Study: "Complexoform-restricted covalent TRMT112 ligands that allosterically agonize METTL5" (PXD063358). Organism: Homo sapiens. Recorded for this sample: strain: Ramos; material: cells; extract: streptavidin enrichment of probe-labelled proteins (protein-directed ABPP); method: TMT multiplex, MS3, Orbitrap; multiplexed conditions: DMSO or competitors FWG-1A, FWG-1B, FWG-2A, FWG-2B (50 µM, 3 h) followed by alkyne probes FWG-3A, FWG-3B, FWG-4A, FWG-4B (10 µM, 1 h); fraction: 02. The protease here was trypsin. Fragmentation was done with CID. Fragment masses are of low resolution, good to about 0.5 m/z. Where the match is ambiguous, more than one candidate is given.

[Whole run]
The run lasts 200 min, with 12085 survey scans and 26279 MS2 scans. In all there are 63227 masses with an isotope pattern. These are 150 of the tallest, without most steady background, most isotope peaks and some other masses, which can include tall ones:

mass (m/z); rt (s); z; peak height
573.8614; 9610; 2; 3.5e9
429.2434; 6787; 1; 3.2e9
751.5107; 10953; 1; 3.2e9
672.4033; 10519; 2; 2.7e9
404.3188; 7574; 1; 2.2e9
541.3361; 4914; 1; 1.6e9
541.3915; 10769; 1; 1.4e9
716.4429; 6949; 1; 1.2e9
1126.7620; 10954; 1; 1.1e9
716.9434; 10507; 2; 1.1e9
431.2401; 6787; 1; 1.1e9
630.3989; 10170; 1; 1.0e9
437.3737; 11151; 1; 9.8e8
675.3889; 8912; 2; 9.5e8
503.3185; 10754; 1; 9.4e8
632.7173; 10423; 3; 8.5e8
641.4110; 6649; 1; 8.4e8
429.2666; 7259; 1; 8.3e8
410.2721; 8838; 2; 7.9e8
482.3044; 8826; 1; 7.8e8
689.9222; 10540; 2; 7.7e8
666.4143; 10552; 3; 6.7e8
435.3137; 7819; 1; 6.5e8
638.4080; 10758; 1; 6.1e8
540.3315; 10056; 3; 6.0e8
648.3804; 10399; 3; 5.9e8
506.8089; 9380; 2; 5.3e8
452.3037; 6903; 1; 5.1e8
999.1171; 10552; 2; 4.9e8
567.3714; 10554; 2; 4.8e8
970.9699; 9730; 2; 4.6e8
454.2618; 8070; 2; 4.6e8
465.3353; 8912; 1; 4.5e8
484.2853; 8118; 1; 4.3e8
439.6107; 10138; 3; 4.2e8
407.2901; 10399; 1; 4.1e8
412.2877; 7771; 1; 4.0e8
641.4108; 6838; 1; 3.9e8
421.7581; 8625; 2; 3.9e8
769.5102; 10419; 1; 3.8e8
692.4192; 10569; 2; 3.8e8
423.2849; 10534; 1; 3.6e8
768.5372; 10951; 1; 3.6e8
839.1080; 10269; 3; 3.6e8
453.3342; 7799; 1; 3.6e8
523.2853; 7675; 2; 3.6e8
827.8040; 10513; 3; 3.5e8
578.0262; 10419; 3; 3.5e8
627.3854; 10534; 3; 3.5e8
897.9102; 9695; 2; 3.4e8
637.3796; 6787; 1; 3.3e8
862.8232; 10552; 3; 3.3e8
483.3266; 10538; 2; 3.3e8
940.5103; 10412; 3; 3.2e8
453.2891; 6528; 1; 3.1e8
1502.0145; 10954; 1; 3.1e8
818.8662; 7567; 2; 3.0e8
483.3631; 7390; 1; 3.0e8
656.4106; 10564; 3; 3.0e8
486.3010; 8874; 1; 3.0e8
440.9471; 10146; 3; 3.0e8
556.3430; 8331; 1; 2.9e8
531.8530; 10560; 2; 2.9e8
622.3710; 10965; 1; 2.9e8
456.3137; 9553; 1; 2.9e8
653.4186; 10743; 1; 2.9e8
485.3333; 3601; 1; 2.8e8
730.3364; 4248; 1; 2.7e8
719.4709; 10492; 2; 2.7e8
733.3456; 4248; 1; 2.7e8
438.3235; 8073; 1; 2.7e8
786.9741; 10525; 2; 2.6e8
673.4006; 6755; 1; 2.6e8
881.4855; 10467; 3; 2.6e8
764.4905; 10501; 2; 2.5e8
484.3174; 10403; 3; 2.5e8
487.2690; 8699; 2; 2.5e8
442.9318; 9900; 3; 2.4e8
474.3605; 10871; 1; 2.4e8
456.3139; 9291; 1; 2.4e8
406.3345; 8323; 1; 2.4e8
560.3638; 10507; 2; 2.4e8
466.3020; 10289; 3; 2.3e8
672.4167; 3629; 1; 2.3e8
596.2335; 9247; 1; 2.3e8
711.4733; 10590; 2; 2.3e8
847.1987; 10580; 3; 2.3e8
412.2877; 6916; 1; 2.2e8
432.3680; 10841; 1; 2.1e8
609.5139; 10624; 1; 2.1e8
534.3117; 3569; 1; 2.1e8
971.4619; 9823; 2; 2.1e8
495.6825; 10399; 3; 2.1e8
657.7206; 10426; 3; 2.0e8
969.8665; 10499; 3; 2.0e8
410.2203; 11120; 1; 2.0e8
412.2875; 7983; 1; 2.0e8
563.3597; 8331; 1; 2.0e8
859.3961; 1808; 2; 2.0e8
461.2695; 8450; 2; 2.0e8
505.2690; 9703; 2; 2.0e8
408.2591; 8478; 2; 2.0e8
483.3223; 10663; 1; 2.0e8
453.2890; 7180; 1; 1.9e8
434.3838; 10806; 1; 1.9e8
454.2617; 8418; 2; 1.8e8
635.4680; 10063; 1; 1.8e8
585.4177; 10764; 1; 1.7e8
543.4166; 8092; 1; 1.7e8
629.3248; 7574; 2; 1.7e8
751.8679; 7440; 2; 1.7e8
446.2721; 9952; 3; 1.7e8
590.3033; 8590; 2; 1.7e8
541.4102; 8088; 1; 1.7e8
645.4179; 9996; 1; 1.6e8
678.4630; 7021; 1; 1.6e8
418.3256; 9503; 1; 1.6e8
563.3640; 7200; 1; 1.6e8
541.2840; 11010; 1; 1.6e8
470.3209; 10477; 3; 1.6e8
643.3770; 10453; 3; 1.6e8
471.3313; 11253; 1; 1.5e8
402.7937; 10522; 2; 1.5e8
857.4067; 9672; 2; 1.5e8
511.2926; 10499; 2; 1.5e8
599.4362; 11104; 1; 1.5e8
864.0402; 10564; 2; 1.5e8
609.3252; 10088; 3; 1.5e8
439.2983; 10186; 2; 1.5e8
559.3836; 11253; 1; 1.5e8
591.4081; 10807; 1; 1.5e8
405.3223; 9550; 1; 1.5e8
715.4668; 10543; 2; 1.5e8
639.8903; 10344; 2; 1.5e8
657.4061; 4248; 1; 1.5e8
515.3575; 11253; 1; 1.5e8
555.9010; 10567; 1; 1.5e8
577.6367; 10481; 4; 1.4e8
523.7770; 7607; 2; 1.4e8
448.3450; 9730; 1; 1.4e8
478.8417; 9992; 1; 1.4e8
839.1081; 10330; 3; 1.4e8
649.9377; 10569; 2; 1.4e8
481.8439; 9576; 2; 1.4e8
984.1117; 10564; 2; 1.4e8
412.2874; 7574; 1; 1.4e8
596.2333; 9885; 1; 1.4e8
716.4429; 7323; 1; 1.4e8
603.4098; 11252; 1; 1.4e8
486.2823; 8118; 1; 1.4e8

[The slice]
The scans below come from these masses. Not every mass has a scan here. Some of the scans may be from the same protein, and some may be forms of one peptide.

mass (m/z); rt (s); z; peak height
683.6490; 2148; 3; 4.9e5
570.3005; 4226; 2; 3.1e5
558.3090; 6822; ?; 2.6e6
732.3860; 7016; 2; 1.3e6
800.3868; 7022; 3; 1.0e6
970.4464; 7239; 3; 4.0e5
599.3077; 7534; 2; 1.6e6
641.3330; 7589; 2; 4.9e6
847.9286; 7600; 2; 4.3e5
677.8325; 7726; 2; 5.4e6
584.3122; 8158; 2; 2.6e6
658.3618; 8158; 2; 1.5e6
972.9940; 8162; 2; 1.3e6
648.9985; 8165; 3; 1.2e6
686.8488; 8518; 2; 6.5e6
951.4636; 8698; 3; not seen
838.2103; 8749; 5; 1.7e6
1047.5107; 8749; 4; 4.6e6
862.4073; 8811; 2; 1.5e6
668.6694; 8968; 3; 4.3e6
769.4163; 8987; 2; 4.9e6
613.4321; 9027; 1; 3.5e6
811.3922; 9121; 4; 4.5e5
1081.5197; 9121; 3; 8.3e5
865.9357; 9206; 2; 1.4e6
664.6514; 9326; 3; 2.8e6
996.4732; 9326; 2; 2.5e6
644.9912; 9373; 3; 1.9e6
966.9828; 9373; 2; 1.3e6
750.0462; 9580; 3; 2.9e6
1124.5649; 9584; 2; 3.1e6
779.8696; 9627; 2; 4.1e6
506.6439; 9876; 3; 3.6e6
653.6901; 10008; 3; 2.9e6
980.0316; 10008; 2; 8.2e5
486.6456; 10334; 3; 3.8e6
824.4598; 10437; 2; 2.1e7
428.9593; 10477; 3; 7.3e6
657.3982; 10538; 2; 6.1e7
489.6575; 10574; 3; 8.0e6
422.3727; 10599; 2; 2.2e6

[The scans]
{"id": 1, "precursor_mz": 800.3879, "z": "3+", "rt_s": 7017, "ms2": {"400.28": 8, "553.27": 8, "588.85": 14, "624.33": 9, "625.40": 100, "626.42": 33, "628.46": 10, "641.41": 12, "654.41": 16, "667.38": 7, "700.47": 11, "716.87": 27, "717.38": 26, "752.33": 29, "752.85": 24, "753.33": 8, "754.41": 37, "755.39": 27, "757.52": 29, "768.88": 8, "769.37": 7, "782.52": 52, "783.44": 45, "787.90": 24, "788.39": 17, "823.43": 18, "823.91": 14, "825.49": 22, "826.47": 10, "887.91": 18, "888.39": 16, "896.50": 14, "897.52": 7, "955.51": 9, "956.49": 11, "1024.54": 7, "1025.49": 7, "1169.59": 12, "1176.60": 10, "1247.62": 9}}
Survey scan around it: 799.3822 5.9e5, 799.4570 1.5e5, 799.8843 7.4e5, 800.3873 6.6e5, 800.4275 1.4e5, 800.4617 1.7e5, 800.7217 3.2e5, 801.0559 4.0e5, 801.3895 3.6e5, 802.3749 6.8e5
Peak identities: 400.28 -> y4, 553.27 -> b10 2+, 624.33 -> b12 2+, 625.40 -> y7, 626.42 -> y7 13C, 667.38 -> y16-H2O 2+, 716.87 -> b14 2+, 752.33 -> b15 2+, 754.41 -> y8, 769.37 -> y18 2+, 787.90 -> b16 2+, 823.43 -> b17 2+, 825.49 -> y9, 887.91 -> b18 2+, 896.50 -> y10, 897.52 -> y10 13C, 1024.54 -> y12, 1176.60 -> b11, 1247.62 -> b12
Sequence: (+304.21)-AEEGGGGGEGAAQGAAAEPGAGPAR (high, 90%)

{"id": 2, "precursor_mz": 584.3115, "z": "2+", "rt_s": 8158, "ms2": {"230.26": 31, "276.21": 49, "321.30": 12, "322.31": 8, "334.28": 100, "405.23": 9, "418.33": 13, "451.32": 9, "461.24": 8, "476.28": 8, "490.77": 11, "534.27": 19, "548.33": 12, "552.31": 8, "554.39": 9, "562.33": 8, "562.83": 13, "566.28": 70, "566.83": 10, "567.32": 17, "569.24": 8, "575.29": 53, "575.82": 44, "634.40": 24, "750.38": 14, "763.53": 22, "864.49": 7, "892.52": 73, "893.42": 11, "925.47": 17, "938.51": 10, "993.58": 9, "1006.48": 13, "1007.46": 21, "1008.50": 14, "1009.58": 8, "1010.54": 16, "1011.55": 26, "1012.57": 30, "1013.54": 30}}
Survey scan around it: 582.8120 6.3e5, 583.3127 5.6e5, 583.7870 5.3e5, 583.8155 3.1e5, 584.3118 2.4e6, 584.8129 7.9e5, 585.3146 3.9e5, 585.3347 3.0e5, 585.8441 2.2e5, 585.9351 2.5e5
Peak identities: 276.21 -> y2, 405.23 -> y3, 418.33 -> b1, 534.27 -> y4, 575.29 -> precursor-H2O 2+, 634.40 -> b3, 750.38 -> y6, 763.53 -> b4, 864.49 -> a5, 892.52 -> b5, 893.42 -> b5 13C, 993.58 -> b6
Sequence: (+304.21)-LSEEETR (very high, 98%)

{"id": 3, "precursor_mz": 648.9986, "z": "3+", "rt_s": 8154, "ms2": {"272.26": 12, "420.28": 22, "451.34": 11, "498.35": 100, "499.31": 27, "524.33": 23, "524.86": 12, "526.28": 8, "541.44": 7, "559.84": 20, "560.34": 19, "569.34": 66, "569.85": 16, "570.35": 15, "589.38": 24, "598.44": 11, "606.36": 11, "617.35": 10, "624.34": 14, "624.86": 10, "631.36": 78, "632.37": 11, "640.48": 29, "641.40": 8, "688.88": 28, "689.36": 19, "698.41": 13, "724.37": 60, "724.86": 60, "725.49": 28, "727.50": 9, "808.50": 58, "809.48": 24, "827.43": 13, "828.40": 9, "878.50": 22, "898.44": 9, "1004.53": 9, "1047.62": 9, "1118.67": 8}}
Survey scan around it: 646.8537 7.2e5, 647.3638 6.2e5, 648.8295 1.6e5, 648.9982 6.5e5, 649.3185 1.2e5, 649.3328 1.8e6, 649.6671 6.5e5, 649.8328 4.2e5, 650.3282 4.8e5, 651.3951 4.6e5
Peak identities: 272.26 -> y2, 451.34 -> a2, 498.35 -> y4, 499.31 -> y4 13C, 524.33 -> b8 2+, 559.84 -> b9 2+, 569.34 -> y5, 624.34 -> b10 2+, 688.88 -> b11 2+, 698.41 -> y6, 724.37 -> b12 2+, 808.50 -> b5, 827.43 -> y7, 828.40 -> y7 13C, 898.44 -> y8, 1047.62 -> b8, 1118.67 -> b9
Sequence: (+304.21)-SSESLPAAAEEAPEPR (high, 90%)

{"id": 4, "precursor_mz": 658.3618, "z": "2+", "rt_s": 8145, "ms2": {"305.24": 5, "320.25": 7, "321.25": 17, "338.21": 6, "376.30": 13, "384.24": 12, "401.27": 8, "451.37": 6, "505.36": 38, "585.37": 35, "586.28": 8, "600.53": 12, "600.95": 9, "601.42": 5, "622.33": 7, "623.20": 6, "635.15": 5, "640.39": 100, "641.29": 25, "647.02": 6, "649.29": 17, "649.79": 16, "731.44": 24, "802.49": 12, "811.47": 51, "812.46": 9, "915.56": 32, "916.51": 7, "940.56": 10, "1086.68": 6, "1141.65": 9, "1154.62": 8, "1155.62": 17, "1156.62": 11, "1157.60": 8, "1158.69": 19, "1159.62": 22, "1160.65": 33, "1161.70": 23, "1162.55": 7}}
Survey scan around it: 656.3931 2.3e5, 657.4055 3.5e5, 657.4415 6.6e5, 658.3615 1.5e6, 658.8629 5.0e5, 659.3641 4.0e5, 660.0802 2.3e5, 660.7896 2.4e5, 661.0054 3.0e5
Peak identities: 376.30 -> b1, 384.24 -> y3-NH3, 401.27 -> y3, 505.36 -> b2, 585.37 -> y5, 586.28 -> y5 13C, 649.29 -> precursor-H2O 2+, 731.44 -> b4, 802.49 -> b5, 811.47 -> y7, 812.46 -> y7 13C, 915.56 -> b6, 916.51 -> b6 13C, 940.56 -> y8, 1141.65 -> b8
Sequence: (+304.21)-AEPEAIPER (very high, 99%)

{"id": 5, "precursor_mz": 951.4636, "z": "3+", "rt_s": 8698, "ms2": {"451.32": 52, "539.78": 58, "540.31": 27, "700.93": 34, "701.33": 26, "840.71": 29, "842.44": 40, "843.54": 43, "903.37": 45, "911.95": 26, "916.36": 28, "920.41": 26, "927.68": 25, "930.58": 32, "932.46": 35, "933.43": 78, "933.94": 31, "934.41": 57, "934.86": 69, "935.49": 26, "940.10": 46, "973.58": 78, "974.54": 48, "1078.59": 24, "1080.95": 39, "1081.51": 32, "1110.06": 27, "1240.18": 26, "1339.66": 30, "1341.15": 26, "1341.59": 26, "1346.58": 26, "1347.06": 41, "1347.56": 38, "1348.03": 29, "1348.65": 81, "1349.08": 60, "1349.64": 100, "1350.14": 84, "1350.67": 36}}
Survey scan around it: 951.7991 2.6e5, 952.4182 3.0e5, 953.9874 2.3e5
Peak identities: 539.78 -> y11 2+, 903.37 -> y20 2+, 927.68 -> b19-H2O 2+, 1078.59 -> y11, 1081.51 -> y25 2+, 1110.06 -> y26 2+, 1339.66 -> b28 2+, 1349.64 -> y14
Sequence: (+304.21)-AEEGGGGGEGAAQGAAAEPGAGPAREPAR (low, 60%)

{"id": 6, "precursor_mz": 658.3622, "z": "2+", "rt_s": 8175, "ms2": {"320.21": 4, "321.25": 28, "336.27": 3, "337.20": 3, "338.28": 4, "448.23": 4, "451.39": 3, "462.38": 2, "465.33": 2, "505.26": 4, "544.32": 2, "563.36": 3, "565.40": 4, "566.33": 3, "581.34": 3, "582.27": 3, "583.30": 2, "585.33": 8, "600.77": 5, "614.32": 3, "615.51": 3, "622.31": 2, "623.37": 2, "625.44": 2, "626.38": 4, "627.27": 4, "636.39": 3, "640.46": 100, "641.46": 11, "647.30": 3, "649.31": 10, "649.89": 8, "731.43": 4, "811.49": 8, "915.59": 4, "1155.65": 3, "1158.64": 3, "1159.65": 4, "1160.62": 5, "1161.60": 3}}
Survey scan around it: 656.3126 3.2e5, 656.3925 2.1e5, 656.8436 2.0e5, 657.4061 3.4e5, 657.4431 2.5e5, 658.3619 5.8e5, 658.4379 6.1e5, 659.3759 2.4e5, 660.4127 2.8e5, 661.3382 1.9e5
The same precursor as scan 4 and at about the same time. The peaks in common include scan 4's b2, b4, b6, y5 and y7.
Peak identities: 505.26 -> b2, 585.33 -> y5, 649.31 -> precursor-H2O 2+, 731.43 -> b4, 811.49 -> y7, 915.59 -> b6
Sequence: (+304.21)-AEPEAIPER (high, 90%)

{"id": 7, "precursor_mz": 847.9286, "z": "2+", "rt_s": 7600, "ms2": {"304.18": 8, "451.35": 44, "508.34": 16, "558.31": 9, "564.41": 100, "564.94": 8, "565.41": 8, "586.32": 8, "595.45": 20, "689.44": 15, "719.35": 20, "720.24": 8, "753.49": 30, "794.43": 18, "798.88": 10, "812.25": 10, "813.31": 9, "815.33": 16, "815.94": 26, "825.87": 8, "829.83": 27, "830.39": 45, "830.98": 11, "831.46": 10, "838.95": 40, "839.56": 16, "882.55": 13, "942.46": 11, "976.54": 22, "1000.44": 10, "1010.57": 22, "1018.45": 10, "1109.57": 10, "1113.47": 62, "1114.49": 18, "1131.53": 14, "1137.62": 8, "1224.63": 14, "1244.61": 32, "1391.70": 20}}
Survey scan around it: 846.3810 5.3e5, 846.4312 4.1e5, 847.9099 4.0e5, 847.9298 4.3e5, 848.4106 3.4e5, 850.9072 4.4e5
Peak identities: 451.35 -> y1, 508.34 -> y2, 558.31 -> a6, 586.32 -> b6, 595.45 -> y3, 753.49 -> y5, 838.95 -> precursor-H2O 2+, 882.55 -> y6, 942.46 -> b9, 1010.57 -> y7, 1109.57 -> y8, 1224.63 -> y9, 1244.61 -> b13
Sequence: NGADIDVQEGTSGK(+304.21) (very high, 99%)

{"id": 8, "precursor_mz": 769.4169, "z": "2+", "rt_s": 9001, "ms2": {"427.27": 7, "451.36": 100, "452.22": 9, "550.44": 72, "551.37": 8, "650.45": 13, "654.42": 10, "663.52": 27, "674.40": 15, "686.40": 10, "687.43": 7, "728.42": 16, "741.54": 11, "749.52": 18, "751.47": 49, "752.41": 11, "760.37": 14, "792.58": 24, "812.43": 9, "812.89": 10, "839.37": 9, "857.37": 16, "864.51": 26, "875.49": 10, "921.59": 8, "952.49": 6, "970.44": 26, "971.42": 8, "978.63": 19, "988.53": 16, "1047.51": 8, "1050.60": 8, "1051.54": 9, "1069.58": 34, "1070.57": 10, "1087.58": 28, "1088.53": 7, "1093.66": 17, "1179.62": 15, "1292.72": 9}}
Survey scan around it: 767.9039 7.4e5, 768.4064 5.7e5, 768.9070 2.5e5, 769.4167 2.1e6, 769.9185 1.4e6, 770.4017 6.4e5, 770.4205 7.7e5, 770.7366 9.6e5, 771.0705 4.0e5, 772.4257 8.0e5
Peak identities: 427.27 -> b4-H2O, 451.36 -> y1, 452.22 -> y1 13C, 550.44 -> y2, 551.37 -> y2 13C, 654.42 -> y9 2+, 663.52 -> y3, 728.42 -> b7-H2O, 760.37 -> precursor-H2O 2+, 792.58 -> y4, 857.37 -> b8-H2O, 875.49 -> b8, 921.59 -> y5, 970.44 -> b9-H2O, 971.42 -> b9-H2O 13C, 978.63 -> y6, 988.53 -> b9, 1069.58 -> b10-H2O, 1070.57 -> b10-H2O 13C, 1087.58 -> b10, 1088.53 -> b10 13C, 1093.66 -> y7
Sequence: ETTIDGEELVK(+304.21) (very high, 99%)

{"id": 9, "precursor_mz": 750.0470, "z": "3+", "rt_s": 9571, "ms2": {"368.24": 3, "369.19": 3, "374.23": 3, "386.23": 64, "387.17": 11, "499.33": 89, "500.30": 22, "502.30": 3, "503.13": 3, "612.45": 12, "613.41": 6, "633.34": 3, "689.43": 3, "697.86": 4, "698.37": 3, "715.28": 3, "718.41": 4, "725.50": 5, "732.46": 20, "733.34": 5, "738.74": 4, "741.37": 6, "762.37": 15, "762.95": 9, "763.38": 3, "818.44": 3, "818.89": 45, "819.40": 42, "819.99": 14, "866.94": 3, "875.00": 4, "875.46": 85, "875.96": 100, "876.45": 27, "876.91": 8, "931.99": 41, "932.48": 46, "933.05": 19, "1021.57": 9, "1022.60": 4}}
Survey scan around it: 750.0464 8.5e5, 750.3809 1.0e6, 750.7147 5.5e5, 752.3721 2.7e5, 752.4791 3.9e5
Peak identities: 368.24 -> y3-H2O, 386.23 -> y3, 387.17 -> y3 13C, 499.33 -> y4, 500.30 -> y4 13C, 612.45 -> y5, 613.41 -> y5 13C, 633.34 -> b9 2+, 697.86 -> b10 2+, 725.50 -> y6, 762.37 -> b11 2+, 818.89 -> b12 2+, 875.46 -> b13 2+, 931.99 -> b14 2+, 1021.57 -> b7, 1022.60 -> b7 13C
Sequence: (+304.21)-ESGNDTIDEEELILPNR (high, 90%)

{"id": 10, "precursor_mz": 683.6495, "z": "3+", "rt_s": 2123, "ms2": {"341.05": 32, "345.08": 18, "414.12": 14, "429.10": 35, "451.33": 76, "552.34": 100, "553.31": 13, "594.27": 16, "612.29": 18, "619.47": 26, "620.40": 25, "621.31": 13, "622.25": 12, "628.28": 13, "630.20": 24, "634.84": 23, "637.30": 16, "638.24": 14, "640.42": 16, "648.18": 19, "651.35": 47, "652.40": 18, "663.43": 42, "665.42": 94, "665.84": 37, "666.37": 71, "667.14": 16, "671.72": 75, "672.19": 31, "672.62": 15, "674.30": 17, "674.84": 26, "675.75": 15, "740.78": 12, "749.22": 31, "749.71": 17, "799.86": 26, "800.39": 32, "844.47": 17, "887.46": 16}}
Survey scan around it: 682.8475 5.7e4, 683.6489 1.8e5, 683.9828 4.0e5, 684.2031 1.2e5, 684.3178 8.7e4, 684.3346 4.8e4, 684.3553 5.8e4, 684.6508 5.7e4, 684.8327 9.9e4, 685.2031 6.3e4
Peak identities: 345.08 -> b4, 414.12 -> b5-H2O, 451.33 -> y1, 552.34 -> y2, 553.31 -> y2 13C, 594.27 -> b12-H2O 2+, 630.20 -> b7-H2O, 637.30 -> y8 2+, 648.18 -> b7, 749.22 -> b14 2+, 799.86 -> b15 2+, 844.47 -> y4
Sequence: (+42.01)-SGASSSEQNNNSYETK(+304.21) (high, 90%)

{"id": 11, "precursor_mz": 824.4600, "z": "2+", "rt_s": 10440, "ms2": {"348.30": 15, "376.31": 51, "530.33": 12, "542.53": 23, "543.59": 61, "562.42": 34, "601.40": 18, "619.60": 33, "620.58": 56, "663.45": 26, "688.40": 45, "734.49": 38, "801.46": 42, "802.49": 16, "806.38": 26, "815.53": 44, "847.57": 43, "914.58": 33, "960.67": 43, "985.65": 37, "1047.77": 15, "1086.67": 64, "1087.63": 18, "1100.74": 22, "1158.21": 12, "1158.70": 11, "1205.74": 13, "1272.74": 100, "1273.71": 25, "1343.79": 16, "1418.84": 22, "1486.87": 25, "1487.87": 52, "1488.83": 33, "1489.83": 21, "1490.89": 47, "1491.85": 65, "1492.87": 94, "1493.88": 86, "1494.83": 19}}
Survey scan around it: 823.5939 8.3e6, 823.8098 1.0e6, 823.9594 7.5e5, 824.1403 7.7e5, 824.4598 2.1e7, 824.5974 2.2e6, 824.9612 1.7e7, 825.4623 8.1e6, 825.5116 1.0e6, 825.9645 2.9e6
Peak identities: 348.30 -> a1, 376.31 -> b1, 530.33 -> y6, 562.42 -> b2, 601.40 -> y7, 663.45 -> b3, 688.40 -> y8, 734.49 -> b4, 801.46 -> y9, 802.49 -> y9 13C, 815.53 -> precursor-H2O 2+, 847.57 -> b5, 914.58 -> y10, 960.67 -> b6, 985.65 -> y11, 1047.77 -> b7, 1086.67 -> y12, 1087.63 -> y12 13C, 1100.74 -> b8-H2O, 1205.74 -> b9, 1272.74 -> y13, 1273.71 -> y13 13C
Sequence: (+304.21)-AWTALLSASGPGGR (very high, 99%)

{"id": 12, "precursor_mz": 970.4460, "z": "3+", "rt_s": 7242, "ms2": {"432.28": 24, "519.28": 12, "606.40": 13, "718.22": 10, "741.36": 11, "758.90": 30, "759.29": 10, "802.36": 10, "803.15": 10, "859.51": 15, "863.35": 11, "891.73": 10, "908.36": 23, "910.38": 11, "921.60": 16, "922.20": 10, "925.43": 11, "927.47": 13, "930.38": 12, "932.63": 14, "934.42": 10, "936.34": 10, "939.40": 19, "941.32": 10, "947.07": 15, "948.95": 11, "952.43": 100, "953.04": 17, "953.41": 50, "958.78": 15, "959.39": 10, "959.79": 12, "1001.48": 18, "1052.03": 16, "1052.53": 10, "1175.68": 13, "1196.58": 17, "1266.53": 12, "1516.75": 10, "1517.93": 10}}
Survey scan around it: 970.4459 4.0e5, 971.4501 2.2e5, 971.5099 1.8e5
Peak identities: 432.28 -> y3, 519.28 -> y4, 606.40 -> y5, 758.90 -> b10 2+, 908.36 -> y8, 932.63 -> y16 2+, 1001.48 -> b14 2+, 1052.03 -> b15 2+, 1175.68 -> b7, 1516.75 -> b10, 1517.93 -> b10 13C
Sequence: (+304.21)-QLQEDQENNLQDNQTSNSSPC(+57.02)R (high, 90%)

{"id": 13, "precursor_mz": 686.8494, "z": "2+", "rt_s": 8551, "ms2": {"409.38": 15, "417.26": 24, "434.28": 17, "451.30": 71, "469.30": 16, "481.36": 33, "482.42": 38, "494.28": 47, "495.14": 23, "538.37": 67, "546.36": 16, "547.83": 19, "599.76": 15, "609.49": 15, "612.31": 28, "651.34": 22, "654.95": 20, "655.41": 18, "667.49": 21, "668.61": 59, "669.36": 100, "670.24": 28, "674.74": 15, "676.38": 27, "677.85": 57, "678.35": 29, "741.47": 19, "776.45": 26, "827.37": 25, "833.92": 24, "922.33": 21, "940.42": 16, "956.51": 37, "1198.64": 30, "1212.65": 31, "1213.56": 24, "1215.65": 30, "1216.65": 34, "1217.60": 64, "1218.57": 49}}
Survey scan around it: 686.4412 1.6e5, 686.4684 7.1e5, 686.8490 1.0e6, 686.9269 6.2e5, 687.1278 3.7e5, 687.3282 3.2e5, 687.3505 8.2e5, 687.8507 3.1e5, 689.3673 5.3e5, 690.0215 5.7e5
Peak identities: 417.26 -> y3, 434.28 -> b1, 546.36 -> y4, 677.85 -> precursor-H2O 2+, 776.45 -> y6, 827.37 -> b4, 956.51 -> b5, 1198.64 -> b7
Sequence: (+304.21)-EYTEEIER (very high, 98%)

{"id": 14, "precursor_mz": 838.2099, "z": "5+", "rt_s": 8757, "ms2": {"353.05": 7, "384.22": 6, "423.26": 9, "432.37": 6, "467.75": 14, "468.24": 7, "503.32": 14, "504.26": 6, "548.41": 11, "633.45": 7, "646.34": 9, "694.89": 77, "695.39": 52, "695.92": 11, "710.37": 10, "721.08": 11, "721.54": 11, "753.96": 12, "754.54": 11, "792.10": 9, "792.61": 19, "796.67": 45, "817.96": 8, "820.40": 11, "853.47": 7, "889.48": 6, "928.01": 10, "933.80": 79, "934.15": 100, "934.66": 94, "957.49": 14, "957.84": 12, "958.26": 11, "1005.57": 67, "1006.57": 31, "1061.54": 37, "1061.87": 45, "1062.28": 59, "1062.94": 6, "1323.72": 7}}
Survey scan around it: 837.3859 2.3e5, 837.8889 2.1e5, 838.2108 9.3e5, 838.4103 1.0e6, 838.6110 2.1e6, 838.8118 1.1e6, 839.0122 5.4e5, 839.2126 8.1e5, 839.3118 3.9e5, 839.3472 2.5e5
Peak identities: 353.05 -> y3 2+, 432.37 -> b5 2+, 467.75 -> b6 2+, 503.32 -> b7 2+, 548.41 -> y2, 633.45 -> b3, 646.34 -> y8 2+, 694.89 -> b11 2+, 710.37 -> y9 2+, 721.08 -> y17 3+, 753.96 -> y10 2+, 796.67 -> y19 3+, 817.96 -> y11 2+, 853.47 -> y12 2+, 934.15 -> y23 3+, 934.66 -> b6, 957.49 -> y24 3+, 1005.57 -> b7, 1006.57 -> b7 13C, 1061.87 -> y27 3+
Sequence: (+304.21)-AQETEAAPSQAPADEPEPESAAAQSQENQDTRPK(+304.21) (high, 90%)

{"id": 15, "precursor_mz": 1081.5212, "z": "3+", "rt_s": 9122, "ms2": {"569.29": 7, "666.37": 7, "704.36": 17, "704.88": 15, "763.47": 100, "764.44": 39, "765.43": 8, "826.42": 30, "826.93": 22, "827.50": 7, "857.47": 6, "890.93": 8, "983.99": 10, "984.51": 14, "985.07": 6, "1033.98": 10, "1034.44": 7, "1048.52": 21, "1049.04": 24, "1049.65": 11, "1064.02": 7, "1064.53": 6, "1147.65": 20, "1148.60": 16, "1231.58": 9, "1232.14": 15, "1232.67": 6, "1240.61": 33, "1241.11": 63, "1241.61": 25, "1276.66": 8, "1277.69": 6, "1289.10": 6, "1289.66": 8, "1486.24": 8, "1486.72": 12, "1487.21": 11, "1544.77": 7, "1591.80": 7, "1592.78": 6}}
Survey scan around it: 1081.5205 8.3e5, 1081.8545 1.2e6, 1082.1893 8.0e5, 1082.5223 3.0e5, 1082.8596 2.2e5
Peak identities: 569.29 -> y5, 666.37 -> y6, 704.36 -> b12 2+, 763.47 -> y7, 764.44 -> y7 13C, 826.42 -> b14 2+, 857.47 -> b7, 890.93 -> b15 2+, 983.99 -> b17 2+, 1034.44 -> b9-NH3, 1048.52 -> b18 2+, 1147.65 -> y11, 1148.60 -> y11 13C, 1231.58 -> b22-H2O 2+, 1240.61 -> b22 2+, 1276.66 -> y12, 1277.69 -> y12 13C, 1289.10 -> b23 2+, 1486.24 -> b27 2+, 1591.80 -> y15, 1592.78 -> y15 13C
Sequence: (+304.21)-RPGGAGGPPIQDEDEGEEGPTEPPPAEPR (high, 90%)

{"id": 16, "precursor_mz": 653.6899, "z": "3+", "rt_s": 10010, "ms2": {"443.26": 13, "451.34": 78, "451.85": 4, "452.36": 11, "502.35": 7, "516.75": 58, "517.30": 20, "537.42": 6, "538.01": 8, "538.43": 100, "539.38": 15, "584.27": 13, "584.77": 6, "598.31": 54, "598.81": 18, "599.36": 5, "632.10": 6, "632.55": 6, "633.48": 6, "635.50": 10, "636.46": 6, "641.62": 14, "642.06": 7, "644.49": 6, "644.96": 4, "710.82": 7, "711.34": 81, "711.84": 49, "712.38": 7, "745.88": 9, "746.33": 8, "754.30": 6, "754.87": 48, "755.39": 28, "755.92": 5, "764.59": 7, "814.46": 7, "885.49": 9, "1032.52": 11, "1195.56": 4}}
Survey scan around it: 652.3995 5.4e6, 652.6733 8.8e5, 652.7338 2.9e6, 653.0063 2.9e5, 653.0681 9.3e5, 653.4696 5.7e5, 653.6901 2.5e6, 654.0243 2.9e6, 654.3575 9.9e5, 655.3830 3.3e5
Peak identities: 443.26 -> b6 2+, 451.34 -> y1, 516.75 -> b7 2+, 538.01 -> y6 2+, 538.43 -> y2, 539.38 -> y2 13C, 598.31 -> b8 2+, 635.50 -> y9-H2O 2+, 711.34 -> b10 2+, 745.88 -> b11-H2O 2+, 754.87 -> b11 2+, 764.59 -> y4, 814.46 -> b5, 885.49 -> b6, 1032.52 -> b7, 1195.56 -> b8
Sequence: (+304.21)-YM(+15.99)GAAAM(+15.99)YLISK(+304.21) (very high, 99%)

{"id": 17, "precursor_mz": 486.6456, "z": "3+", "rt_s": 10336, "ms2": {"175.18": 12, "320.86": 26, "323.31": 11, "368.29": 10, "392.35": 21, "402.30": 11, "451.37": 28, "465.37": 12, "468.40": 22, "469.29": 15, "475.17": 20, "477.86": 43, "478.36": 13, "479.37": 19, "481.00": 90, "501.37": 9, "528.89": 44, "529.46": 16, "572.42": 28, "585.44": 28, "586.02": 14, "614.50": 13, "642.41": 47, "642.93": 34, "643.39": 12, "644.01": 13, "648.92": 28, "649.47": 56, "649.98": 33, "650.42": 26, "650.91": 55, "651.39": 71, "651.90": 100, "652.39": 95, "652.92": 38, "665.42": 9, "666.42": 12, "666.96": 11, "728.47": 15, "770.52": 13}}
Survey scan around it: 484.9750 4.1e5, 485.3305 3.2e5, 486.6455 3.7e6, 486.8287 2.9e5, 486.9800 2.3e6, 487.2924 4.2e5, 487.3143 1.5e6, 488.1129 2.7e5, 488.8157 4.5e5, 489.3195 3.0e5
Peak identities: 175.18 -> y1, 402.30 -> y3, 479.37 -> b7 2+, 481.00 -> precursor-H2O 3+, 501.37 -> y4, 528.89 -> b8 2+, 572.42 -> y5, 585.44 -> b9 2+, 642.41 -> b10 2+, 728.47 -> y7
Sequence: (+304.21)-RIGVGVAVLNR (very high, 99%)

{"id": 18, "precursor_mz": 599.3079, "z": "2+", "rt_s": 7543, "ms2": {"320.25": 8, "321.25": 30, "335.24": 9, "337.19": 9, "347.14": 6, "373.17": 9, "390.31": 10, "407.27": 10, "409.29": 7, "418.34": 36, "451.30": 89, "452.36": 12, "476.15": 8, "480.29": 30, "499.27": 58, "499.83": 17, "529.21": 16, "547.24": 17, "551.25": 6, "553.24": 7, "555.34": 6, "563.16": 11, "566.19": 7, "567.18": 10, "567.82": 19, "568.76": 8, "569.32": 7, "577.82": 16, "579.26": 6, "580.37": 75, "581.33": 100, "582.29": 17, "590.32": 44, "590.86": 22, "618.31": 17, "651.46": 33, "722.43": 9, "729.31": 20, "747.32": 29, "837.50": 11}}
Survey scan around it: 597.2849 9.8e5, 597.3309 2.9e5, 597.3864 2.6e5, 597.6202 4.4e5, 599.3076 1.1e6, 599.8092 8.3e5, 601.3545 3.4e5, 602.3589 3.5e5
Peak identities: 451.30 -> y1, 452.36 -> y1 13C, 476.15 -> b4, 499.27 -> y6 2+, 529.21 -> b5-H2O, 547.24 -> b5, 580.37 -> y2, 590.32 -> precursor-H2O 2+, 618.31 -> b6, 651.46 -> y3, 722.43 -> y4, 729.31 -> b7-H2O, 747.32 -> b7, 837.50 -> y5
Sequence: TVC(+57.02)DAAEK(+304.21) (very high, 99%)

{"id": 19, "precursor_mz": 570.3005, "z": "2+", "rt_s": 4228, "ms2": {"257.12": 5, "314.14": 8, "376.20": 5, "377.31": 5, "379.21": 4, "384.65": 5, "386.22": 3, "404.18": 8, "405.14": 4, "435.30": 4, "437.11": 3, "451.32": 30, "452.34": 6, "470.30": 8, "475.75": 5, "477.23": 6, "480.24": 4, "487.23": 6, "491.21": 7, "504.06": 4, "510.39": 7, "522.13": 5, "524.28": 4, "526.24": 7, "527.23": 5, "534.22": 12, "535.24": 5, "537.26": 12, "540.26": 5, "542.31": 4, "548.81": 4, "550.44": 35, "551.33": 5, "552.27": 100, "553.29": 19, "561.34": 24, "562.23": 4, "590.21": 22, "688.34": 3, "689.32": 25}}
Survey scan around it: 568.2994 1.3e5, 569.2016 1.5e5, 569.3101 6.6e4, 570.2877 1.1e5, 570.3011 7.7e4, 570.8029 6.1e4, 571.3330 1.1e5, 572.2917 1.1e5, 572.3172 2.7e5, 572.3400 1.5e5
Peak identities: 451.32 -> y1, 452.34 -> y1 13C, 491.21 -> b4, 550.44 -> y2, 551.33 -> y2 13C, 561.34 -> precursor-H2O 2+, 590.21 -> b5, 689.32 -> b6
Sequence: (+42.01)-M(+15.99)DEGVVK(+304.21) (high, 95%)

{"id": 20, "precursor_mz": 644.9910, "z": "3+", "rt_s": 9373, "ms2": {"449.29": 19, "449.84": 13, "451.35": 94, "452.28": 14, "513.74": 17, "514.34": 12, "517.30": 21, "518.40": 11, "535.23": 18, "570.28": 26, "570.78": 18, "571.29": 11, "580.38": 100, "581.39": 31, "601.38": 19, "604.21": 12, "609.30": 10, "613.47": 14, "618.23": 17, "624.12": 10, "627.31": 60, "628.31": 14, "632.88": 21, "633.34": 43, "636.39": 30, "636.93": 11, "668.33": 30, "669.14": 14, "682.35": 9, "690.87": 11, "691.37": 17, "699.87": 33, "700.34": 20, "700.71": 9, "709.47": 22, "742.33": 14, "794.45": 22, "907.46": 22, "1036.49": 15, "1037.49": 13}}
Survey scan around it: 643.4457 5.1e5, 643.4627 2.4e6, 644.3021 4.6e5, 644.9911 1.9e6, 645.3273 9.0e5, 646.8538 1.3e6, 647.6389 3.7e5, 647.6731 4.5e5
Peak identities: 449.29 -> y5 2+, 451.35 -> y1, 452.28 -> y1 13C, 513.74 -> y6 2+, 535.23 -> b4, 570.28 -> y7 2+, 580.38 -> y2, 581.39 -> y2 13C, 636.39 -> b5, 668.33 -> b12-H2O 2+, 699.87 -> y10 2+, 709.47 -> y3, 794.45 -> b7, 907.46 -> b8, 1036.49 -> b9
Sequence: EEYITSALESTEEK(+304.21) (very high, 99%)

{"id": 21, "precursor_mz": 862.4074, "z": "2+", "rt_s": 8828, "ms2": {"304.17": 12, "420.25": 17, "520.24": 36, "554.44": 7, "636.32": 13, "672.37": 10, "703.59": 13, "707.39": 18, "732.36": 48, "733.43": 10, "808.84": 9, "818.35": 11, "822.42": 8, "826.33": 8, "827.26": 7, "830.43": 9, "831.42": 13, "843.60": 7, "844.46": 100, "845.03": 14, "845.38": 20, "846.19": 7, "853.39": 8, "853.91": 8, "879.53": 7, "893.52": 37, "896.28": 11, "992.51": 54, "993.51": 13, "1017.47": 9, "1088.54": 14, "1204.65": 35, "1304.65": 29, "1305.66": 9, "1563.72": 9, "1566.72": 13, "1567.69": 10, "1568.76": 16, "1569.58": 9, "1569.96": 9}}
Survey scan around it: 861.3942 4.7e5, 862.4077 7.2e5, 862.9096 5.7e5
Peak identities: 304.17 -> y2, 420.25 -> b1, 520.24 -> y4, 636.32 -> b3, 707.39 -> b4, 732.36 -> y6, 733.43 -> y6 13C, 831.42 -> y7, 853.39 -> precursor-H2O 2+, 893.52 -> b5, 992.51 -> b6, 993.51 -> b6 13C, 1017.47 -> y8, 1088.54 -> y9, 1204.65 -> b8, 1304.65 -> y11, 1305.66 -> y11 13C
Sequence: (+304.21)-DSEAWVPDSEER (very high, 99%)

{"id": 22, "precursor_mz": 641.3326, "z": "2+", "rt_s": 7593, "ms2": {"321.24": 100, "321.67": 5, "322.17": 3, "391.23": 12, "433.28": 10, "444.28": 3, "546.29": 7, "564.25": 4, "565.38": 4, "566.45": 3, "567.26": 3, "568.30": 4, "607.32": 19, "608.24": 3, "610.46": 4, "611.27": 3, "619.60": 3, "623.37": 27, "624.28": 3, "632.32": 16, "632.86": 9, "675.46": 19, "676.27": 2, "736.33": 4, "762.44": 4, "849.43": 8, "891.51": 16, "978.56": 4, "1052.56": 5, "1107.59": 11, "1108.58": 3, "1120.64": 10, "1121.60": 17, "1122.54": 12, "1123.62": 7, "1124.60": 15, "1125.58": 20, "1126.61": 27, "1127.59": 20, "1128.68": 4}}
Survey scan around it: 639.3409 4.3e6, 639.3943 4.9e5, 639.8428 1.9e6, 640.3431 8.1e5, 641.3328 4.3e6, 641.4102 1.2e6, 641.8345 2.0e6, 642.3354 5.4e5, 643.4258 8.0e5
Peak identities: 391.23 -> y3, 433.28 -> b1, 546.29 -> b2, 607.32 -> y5, 608.24 -> y5 13C, 632.32 -> precursor-H2O 2+, 675.46 -> b3, 676.27 -> b3 13C, 736.33 -> y6, 762.44 -> b4, 849.43 -> y7, 891.51 -> b5, 978.56 -> b6, 1107.59 -> b7, 1108.58 -> b7 13C
Sequence: (+304.21)-QIESESER (very high, 99%)

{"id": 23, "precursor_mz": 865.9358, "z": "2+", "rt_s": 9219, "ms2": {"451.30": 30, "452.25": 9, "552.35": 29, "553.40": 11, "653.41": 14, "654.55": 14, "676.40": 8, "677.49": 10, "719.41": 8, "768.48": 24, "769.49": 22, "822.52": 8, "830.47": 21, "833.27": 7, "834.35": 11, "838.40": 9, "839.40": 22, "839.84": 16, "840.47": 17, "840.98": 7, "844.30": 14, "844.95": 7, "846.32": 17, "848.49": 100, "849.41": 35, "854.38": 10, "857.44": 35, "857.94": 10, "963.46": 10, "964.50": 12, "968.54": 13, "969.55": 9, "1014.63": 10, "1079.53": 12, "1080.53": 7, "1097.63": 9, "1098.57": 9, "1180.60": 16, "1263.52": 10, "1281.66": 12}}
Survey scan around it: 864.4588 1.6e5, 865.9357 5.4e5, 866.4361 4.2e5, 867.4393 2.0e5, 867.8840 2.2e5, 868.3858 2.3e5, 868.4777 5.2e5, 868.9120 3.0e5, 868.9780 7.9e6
Peak identities: 451.30 -> y1, 452.25 -> y1 13C, 552.35 -> y2, 553.40 -> y2 13C, 653.41 -> y3, 768.48 -> y4, 822.52 -> y5-NH3, 839.40 -> y5, 963.46 -> b8, 968.54 -> y6, 969.55 -> y6 13C, 1079.53 -> y7-H2O, 1097.63 -> y7
Sequence: YLDLEEEADTTK(+304.21) (very high, 99%)

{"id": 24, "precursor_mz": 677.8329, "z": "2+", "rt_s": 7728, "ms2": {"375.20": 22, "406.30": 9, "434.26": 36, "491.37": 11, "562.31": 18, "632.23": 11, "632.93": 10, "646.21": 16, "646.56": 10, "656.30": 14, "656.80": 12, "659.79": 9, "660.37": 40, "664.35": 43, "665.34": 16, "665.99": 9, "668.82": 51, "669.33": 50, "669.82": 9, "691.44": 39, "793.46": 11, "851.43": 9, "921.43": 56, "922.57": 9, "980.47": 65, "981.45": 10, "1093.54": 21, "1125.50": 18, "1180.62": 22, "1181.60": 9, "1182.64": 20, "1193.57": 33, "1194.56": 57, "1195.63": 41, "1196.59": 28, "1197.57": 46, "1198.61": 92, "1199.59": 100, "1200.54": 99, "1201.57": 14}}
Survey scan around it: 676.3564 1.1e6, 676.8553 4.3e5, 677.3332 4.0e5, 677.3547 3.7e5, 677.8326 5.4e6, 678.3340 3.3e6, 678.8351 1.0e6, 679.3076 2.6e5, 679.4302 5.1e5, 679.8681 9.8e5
Peak identities: 375.20 -> y3, 406.30 -> a1, 434.26 -> b1, 491.37 -> b2, 562.31 -> b3, 664.35 -> y5, 665.34 -> y5 13C, 668.82 -> precursor-H2O 2+, 691.44 -> b4, 793.46 -> y6, 851.43 -> b5, 921.43 -> y8, 922.57 -> y8 13C, 980.47 -> b6, 981.45 -> b6 13C, 1093.54 -> b7, 1180.62 -> b8, 1181.60 -> b8 13C
Sequence: (+304.21)-EGAEC(+57.02)ELSR (very high, 99%)

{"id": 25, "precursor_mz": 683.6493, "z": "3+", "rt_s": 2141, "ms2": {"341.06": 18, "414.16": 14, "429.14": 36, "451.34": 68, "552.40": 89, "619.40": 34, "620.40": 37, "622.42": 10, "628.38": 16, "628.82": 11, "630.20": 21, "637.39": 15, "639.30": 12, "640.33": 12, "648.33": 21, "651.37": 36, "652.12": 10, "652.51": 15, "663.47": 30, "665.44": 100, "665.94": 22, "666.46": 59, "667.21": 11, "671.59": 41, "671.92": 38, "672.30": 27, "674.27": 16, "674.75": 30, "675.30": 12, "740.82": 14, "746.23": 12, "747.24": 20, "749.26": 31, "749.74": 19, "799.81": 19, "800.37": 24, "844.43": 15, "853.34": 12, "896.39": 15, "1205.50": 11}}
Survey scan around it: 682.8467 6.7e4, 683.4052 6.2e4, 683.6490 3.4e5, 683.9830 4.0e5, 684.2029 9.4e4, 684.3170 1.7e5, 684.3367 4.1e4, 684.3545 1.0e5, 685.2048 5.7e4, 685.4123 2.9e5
Same precursor as scan 10 and at about the same time. The peaks in common include that scan's b7, b14 2+, b15 2+, y1, y2, y4 and y8 2+.
Peak identities: 414.16 -> b5-H2O, 451.34 -> y1, 552.40 -> y2, 628.38 -> y8-H2O 2+, 630.20 -> b7-H2O, 637.39 -> y8 2+, 648.33 -> b7, 749.26 -> b14 2+, 799.81 -> b15 2+, 844.43 -> y4, 853.34 -> y12 2+, 896.39 -> y13 2+, 1205.50 -> b12
Sequence: (+42.01)-SGASSSEQNNNSYETK(+304.21) (very high, 99%)

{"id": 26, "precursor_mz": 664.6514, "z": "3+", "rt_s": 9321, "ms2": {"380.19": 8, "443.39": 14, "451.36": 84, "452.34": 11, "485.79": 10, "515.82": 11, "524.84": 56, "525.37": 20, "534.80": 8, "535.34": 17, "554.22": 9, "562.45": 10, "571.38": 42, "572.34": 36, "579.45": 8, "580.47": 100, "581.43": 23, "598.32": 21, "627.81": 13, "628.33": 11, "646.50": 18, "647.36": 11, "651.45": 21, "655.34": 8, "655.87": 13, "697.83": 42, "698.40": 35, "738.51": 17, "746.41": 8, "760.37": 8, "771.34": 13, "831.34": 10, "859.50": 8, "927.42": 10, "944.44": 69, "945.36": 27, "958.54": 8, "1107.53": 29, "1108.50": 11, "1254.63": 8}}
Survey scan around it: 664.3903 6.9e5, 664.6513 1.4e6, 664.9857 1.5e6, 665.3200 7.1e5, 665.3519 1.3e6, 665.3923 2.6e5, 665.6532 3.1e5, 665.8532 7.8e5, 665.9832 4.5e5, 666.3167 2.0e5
Peak identities: 443.39 -> y5 2+, 451.36 -> y1, 452.34 -> y1 13C, 524.84 -> y6 2+, 554.22 -> b9 2+, 562.45 -> y2-H2O, 580.47 -> y2, 627.81 -> b10 2+, 651.45 -> y3, 697.83 -> b12-H2O 2+, 738.51 -> y4, 760.37 -> b6, 771.34 -> b13 2+, 831.34 -> b7, 927.42 -> b8-NH3, 944.44 -> b8, 945.36 -> b8 13C, 1107.53 -> b9, 1108.50 -> b9 13C, 1254.63 -> b10
Sequence: NEEEEEAIYFSAEK(+304.21) (very high, 99%)

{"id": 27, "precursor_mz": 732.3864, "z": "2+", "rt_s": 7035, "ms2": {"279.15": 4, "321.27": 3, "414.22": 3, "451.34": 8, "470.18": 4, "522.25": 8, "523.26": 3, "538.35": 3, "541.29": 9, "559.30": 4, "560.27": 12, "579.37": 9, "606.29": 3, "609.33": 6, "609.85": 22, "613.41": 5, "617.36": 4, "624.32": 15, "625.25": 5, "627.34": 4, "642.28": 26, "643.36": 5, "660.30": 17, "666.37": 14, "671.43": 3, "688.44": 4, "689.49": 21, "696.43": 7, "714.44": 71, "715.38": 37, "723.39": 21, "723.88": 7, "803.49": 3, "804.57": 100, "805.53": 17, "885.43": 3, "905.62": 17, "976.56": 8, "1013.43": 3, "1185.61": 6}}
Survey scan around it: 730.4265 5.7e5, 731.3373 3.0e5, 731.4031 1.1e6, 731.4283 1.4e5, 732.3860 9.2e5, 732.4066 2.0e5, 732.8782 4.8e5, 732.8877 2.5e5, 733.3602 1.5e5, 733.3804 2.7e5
Peak identities: 451.34 -> y1, 470.18 -> b5-H2O, 541.29 -> b6-H2O, 559.30 -> b6, 579.37 -> y2, 617.36 -> y10 2+, 642.28 -> b7-H2O, 643.36 -> b7-H2O 13C, 660.30 -> b7, 689.49 -> y4-H2O, 723.39 -> precursor-H2O 2+, 804.57 -> y5, 805.53 -> y5 13C, 885.43 -> b10, 905.62 -> y6, 976.56 -> y7, 1013.43 -> b11
Sequence: TEGAEATPGAQK(+304.21) (very high, 99%)

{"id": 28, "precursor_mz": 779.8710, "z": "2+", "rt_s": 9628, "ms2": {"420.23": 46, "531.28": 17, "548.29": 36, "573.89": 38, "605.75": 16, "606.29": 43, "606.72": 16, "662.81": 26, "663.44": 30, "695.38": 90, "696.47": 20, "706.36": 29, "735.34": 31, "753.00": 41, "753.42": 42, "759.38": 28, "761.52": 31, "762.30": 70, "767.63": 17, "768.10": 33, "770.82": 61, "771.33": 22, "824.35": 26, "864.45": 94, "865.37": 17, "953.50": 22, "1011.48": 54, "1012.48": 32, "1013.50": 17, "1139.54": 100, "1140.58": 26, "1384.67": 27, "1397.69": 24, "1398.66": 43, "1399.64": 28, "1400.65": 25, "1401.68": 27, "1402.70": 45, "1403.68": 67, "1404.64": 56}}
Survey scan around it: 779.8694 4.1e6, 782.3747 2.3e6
Peak identities: 420.23 -> b1, 531.28 -> y4-NH3, 548.29 -> y4, 606.29 -> b3, 695.38 -> y5, 696.47 -> y5 13C, 735.34 -> b4, 770.82 -> precursor-H2O 2+, 824.35 -> y6, 864.45 -> b5, 865.37 -> b5 13C, 953.50 -> y7, 1011.48 -> b6, 1012.48 -> b6 13C, 1139.54 -> y9, 1140.58 -> y9 13C, 1384.67 -> b9
Sequence: (+304.21)-DGEEEFPFER (very high, 99%)

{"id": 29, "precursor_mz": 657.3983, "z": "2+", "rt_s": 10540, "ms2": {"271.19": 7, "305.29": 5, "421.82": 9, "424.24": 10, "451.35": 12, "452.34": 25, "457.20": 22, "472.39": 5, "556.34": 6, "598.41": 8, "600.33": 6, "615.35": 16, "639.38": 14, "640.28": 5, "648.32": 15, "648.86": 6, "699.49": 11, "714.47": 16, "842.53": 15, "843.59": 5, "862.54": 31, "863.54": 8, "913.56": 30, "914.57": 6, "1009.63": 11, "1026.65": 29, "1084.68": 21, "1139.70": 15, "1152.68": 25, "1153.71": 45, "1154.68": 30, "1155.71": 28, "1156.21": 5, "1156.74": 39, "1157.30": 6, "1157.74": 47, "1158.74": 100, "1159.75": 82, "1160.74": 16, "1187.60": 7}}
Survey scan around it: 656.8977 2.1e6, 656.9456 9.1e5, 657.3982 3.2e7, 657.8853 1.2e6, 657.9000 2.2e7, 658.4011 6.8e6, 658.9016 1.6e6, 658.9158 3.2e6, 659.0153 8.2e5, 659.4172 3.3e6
Peak identities: 271.19 -> y2-NH3, 424.24 -> a1, 452.34 -> b1, 472.39 -> y4, 598.41 -> b2-NH3, 600.33 -> y5, 615.35 -> b2, 648.32 -> precursor-H2O 2+, 699.49 -> y6, 714.47 -> b3, 842.53 -> b4, 843.59 -> b4 13C, 862.54 -> y7, 863.54 -> y7 13C, 913.56 -> b5, 914.57 -> b5 13C, 1009.63 -> b6-NH3, 1026.65 -> b6, 1139.70 -> b7
Sequence: (+304.21)-FYVQALLR (very high, 99%)

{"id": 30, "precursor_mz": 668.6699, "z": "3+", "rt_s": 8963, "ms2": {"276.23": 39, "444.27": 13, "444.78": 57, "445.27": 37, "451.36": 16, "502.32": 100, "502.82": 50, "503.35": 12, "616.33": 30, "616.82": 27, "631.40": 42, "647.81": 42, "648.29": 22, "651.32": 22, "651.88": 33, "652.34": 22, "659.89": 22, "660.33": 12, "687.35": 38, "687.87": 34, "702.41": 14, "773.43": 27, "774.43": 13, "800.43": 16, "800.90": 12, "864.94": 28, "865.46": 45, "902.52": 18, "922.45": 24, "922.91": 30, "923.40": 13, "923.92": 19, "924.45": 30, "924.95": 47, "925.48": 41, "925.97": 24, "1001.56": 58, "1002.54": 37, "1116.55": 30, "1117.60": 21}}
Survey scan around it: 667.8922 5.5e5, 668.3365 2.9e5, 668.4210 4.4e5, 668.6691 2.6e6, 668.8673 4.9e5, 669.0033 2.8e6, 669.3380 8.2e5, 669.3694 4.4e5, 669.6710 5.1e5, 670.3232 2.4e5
Peak identities: 276.23 -> y2, 444.78 -> b5 2+, 502.32 -> b6 2+, 616.33 -> y11 2+ or b8 2+, 631.40 -> y5, 651.88 -> b9 2+, 687.35 -> b10 2+, 702.41 -> y6, 773.43 -> y7 or b4, 800.43 -> b12 2+, 864.94 -> b13 2+, 902.52 -> y8, 1001.56 -> y9, 1002.54 -> y9 13C, 1116.55 -> y10, 1117.60 -> y10 13C
Sequence: (+304.21)-RPSQDDVEAAPEETR (very high, 99%)

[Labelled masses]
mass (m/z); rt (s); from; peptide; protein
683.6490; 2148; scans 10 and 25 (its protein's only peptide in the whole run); (+42.01)-SGASSSEQNNNSYETK(+304.21); PFKFB2 (rests on one peptide)
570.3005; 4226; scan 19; (+42.01)-M(+15.99)DEGVVK(+304.21); PHF3
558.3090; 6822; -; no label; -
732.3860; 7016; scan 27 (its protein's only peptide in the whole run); TEGAEATPGAQK(+304.21); IFI16 (rests on one peptide)
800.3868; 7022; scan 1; (+304.21)-AEEGGGGGEGAAQGAAAEPGAGPAR; TBC1D2B
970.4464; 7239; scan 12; (+304.21)-QLQEDQENNLQDNQTSNSSPC(+57.02)R; PHF3
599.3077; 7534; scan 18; TVC(+57.02)DAAEK(+304.21); PLIN3
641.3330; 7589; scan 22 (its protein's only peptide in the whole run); (+304.21)-QIESESER; MAP3K7 (rests on one peptide)
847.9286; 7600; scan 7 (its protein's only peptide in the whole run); NGADIDVQEGTSGK(+304.21); NFKBIE (rests on one peptide)
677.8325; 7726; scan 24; (+304.21)-EGAEC(+57.02)ELSR; STIM2
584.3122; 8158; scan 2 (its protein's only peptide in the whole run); (+304.21)-LSEEETR; MELK (rests on one peptide)
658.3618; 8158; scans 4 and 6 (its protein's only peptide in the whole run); (+304.21)-AEPEAIPER; HPS3 (rests on one peptide)
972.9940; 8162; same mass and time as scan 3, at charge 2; (+304.21)-SSESLPAAAEEAPEPR; RECQL4
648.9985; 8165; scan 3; (+304.21)-SSESLPAAAEEAPEPR; RECQL4
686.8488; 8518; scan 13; (+304.21)-EYTEEIER; KIF11
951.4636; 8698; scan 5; (+304.21)-AEEGGGGGEGAAQGAAAEPGAGPAREPAR (uncertain); TBC1D2B, if the peptide is right
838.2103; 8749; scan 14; (+304.21)-AQETEAAPSQAPADEPEPESAAAQSQENQDTRPK(+304.21); MAGED2
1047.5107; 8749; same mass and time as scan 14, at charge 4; (+304.21)-AQETEAAPSQAPADEPEPESAAAQSQENQDTRPK(+304.21); MAGED2
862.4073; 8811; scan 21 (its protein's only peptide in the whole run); (+304.21)-DSEAWVPDSEER; CCDC97 (rests on one peptide)
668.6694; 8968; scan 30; (+304.21)-RPSQDDVEAAPEETR; RECQL4
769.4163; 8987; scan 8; ETTIDGEELVK(+304.21); KIF11
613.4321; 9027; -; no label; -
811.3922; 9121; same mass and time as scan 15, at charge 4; (+304.21)-RPGGAGGPPIQDEDEGEEGPTEPPPAEPR; PPP1R12C
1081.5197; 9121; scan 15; (+304.21)-RPGGAGGPPIQDEDEGEEGPTEPPPAEPR; PPP1R12C
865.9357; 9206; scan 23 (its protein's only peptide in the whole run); YLDLEEEADTTK(+304.21); BAG5 (rests on one peptide)
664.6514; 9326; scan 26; NEEEEEAIYFSAEK(+304.21); STIM2
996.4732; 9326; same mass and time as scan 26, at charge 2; NEEEEEAIYFSAEK(+304.21); STIM2
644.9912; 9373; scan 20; EEYITSALESTEEK(+304.21); KIF11
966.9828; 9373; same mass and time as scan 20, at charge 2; EEYITSALESTEEK(+304.21); KIF11
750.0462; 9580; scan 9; (+304.21)-ESGNDTIDEEELILPNR; PHF3
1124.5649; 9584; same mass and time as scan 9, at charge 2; (+304.21)-ESGNDTIDEEELILPNR; PHF3
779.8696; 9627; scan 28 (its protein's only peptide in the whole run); (+304.21)-DGEEEFPFER; GGNBP2 (rests on one peptide)
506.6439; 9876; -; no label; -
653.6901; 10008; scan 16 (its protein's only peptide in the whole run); (+304.21)-YM(+15.99)GAAAM(+15.99)YLISK(+304.21); PTGES2 (rests on one peptide)
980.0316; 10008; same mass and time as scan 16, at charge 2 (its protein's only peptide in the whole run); (+304.21)-YM(+15.99)GAAAM(+15.99)YLISK(+304.21); PTGES2 (rests on one peptide)
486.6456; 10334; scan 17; (+304.21)-RIGVGVAVLNR; KEAP1
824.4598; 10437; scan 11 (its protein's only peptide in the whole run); (+304.21)-AWTALLSASGPGGR; FAM53B (rests on one peptide)
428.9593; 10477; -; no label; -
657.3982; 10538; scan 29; (+304.21)-FYVQALLR; KEAP1
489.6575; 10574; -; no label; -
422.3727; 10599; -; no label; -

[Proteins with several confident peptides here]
- Scans 3 and 30: 2 peptides of ATP-dependent DNA helicase Q4 (RECQL4, O94761). These scans cover residues 25-39 and 61-76 of its 1208 residues.
- Scans 8, 13 and 20: 3 peptides of Kinesin-like protein KIF11 (KIF11, P52732). These scans cover residues 247-257, 377-384 and 478-491 of its 1056 residues.
- Scans 9, 12 and 19: 3 peptides of PHD finger protein 3 (PHF3, Q92576). These scans cover residues 89-112 and 1596-1617 of its 2039 residues.
- Scans 17 and 29: 2 peptides of Kelch-like ECH-associated protein 1 (KEAP1, Q14145). These scans cover residues 262-269 and 460-470 of its 624 residues.
- Scans 24 and 26: 2 peptides of Stromal interaction molecule 2 (STIM2, Q9P246). These scans cover residues 309-317 and 573-586 of its 746 residues.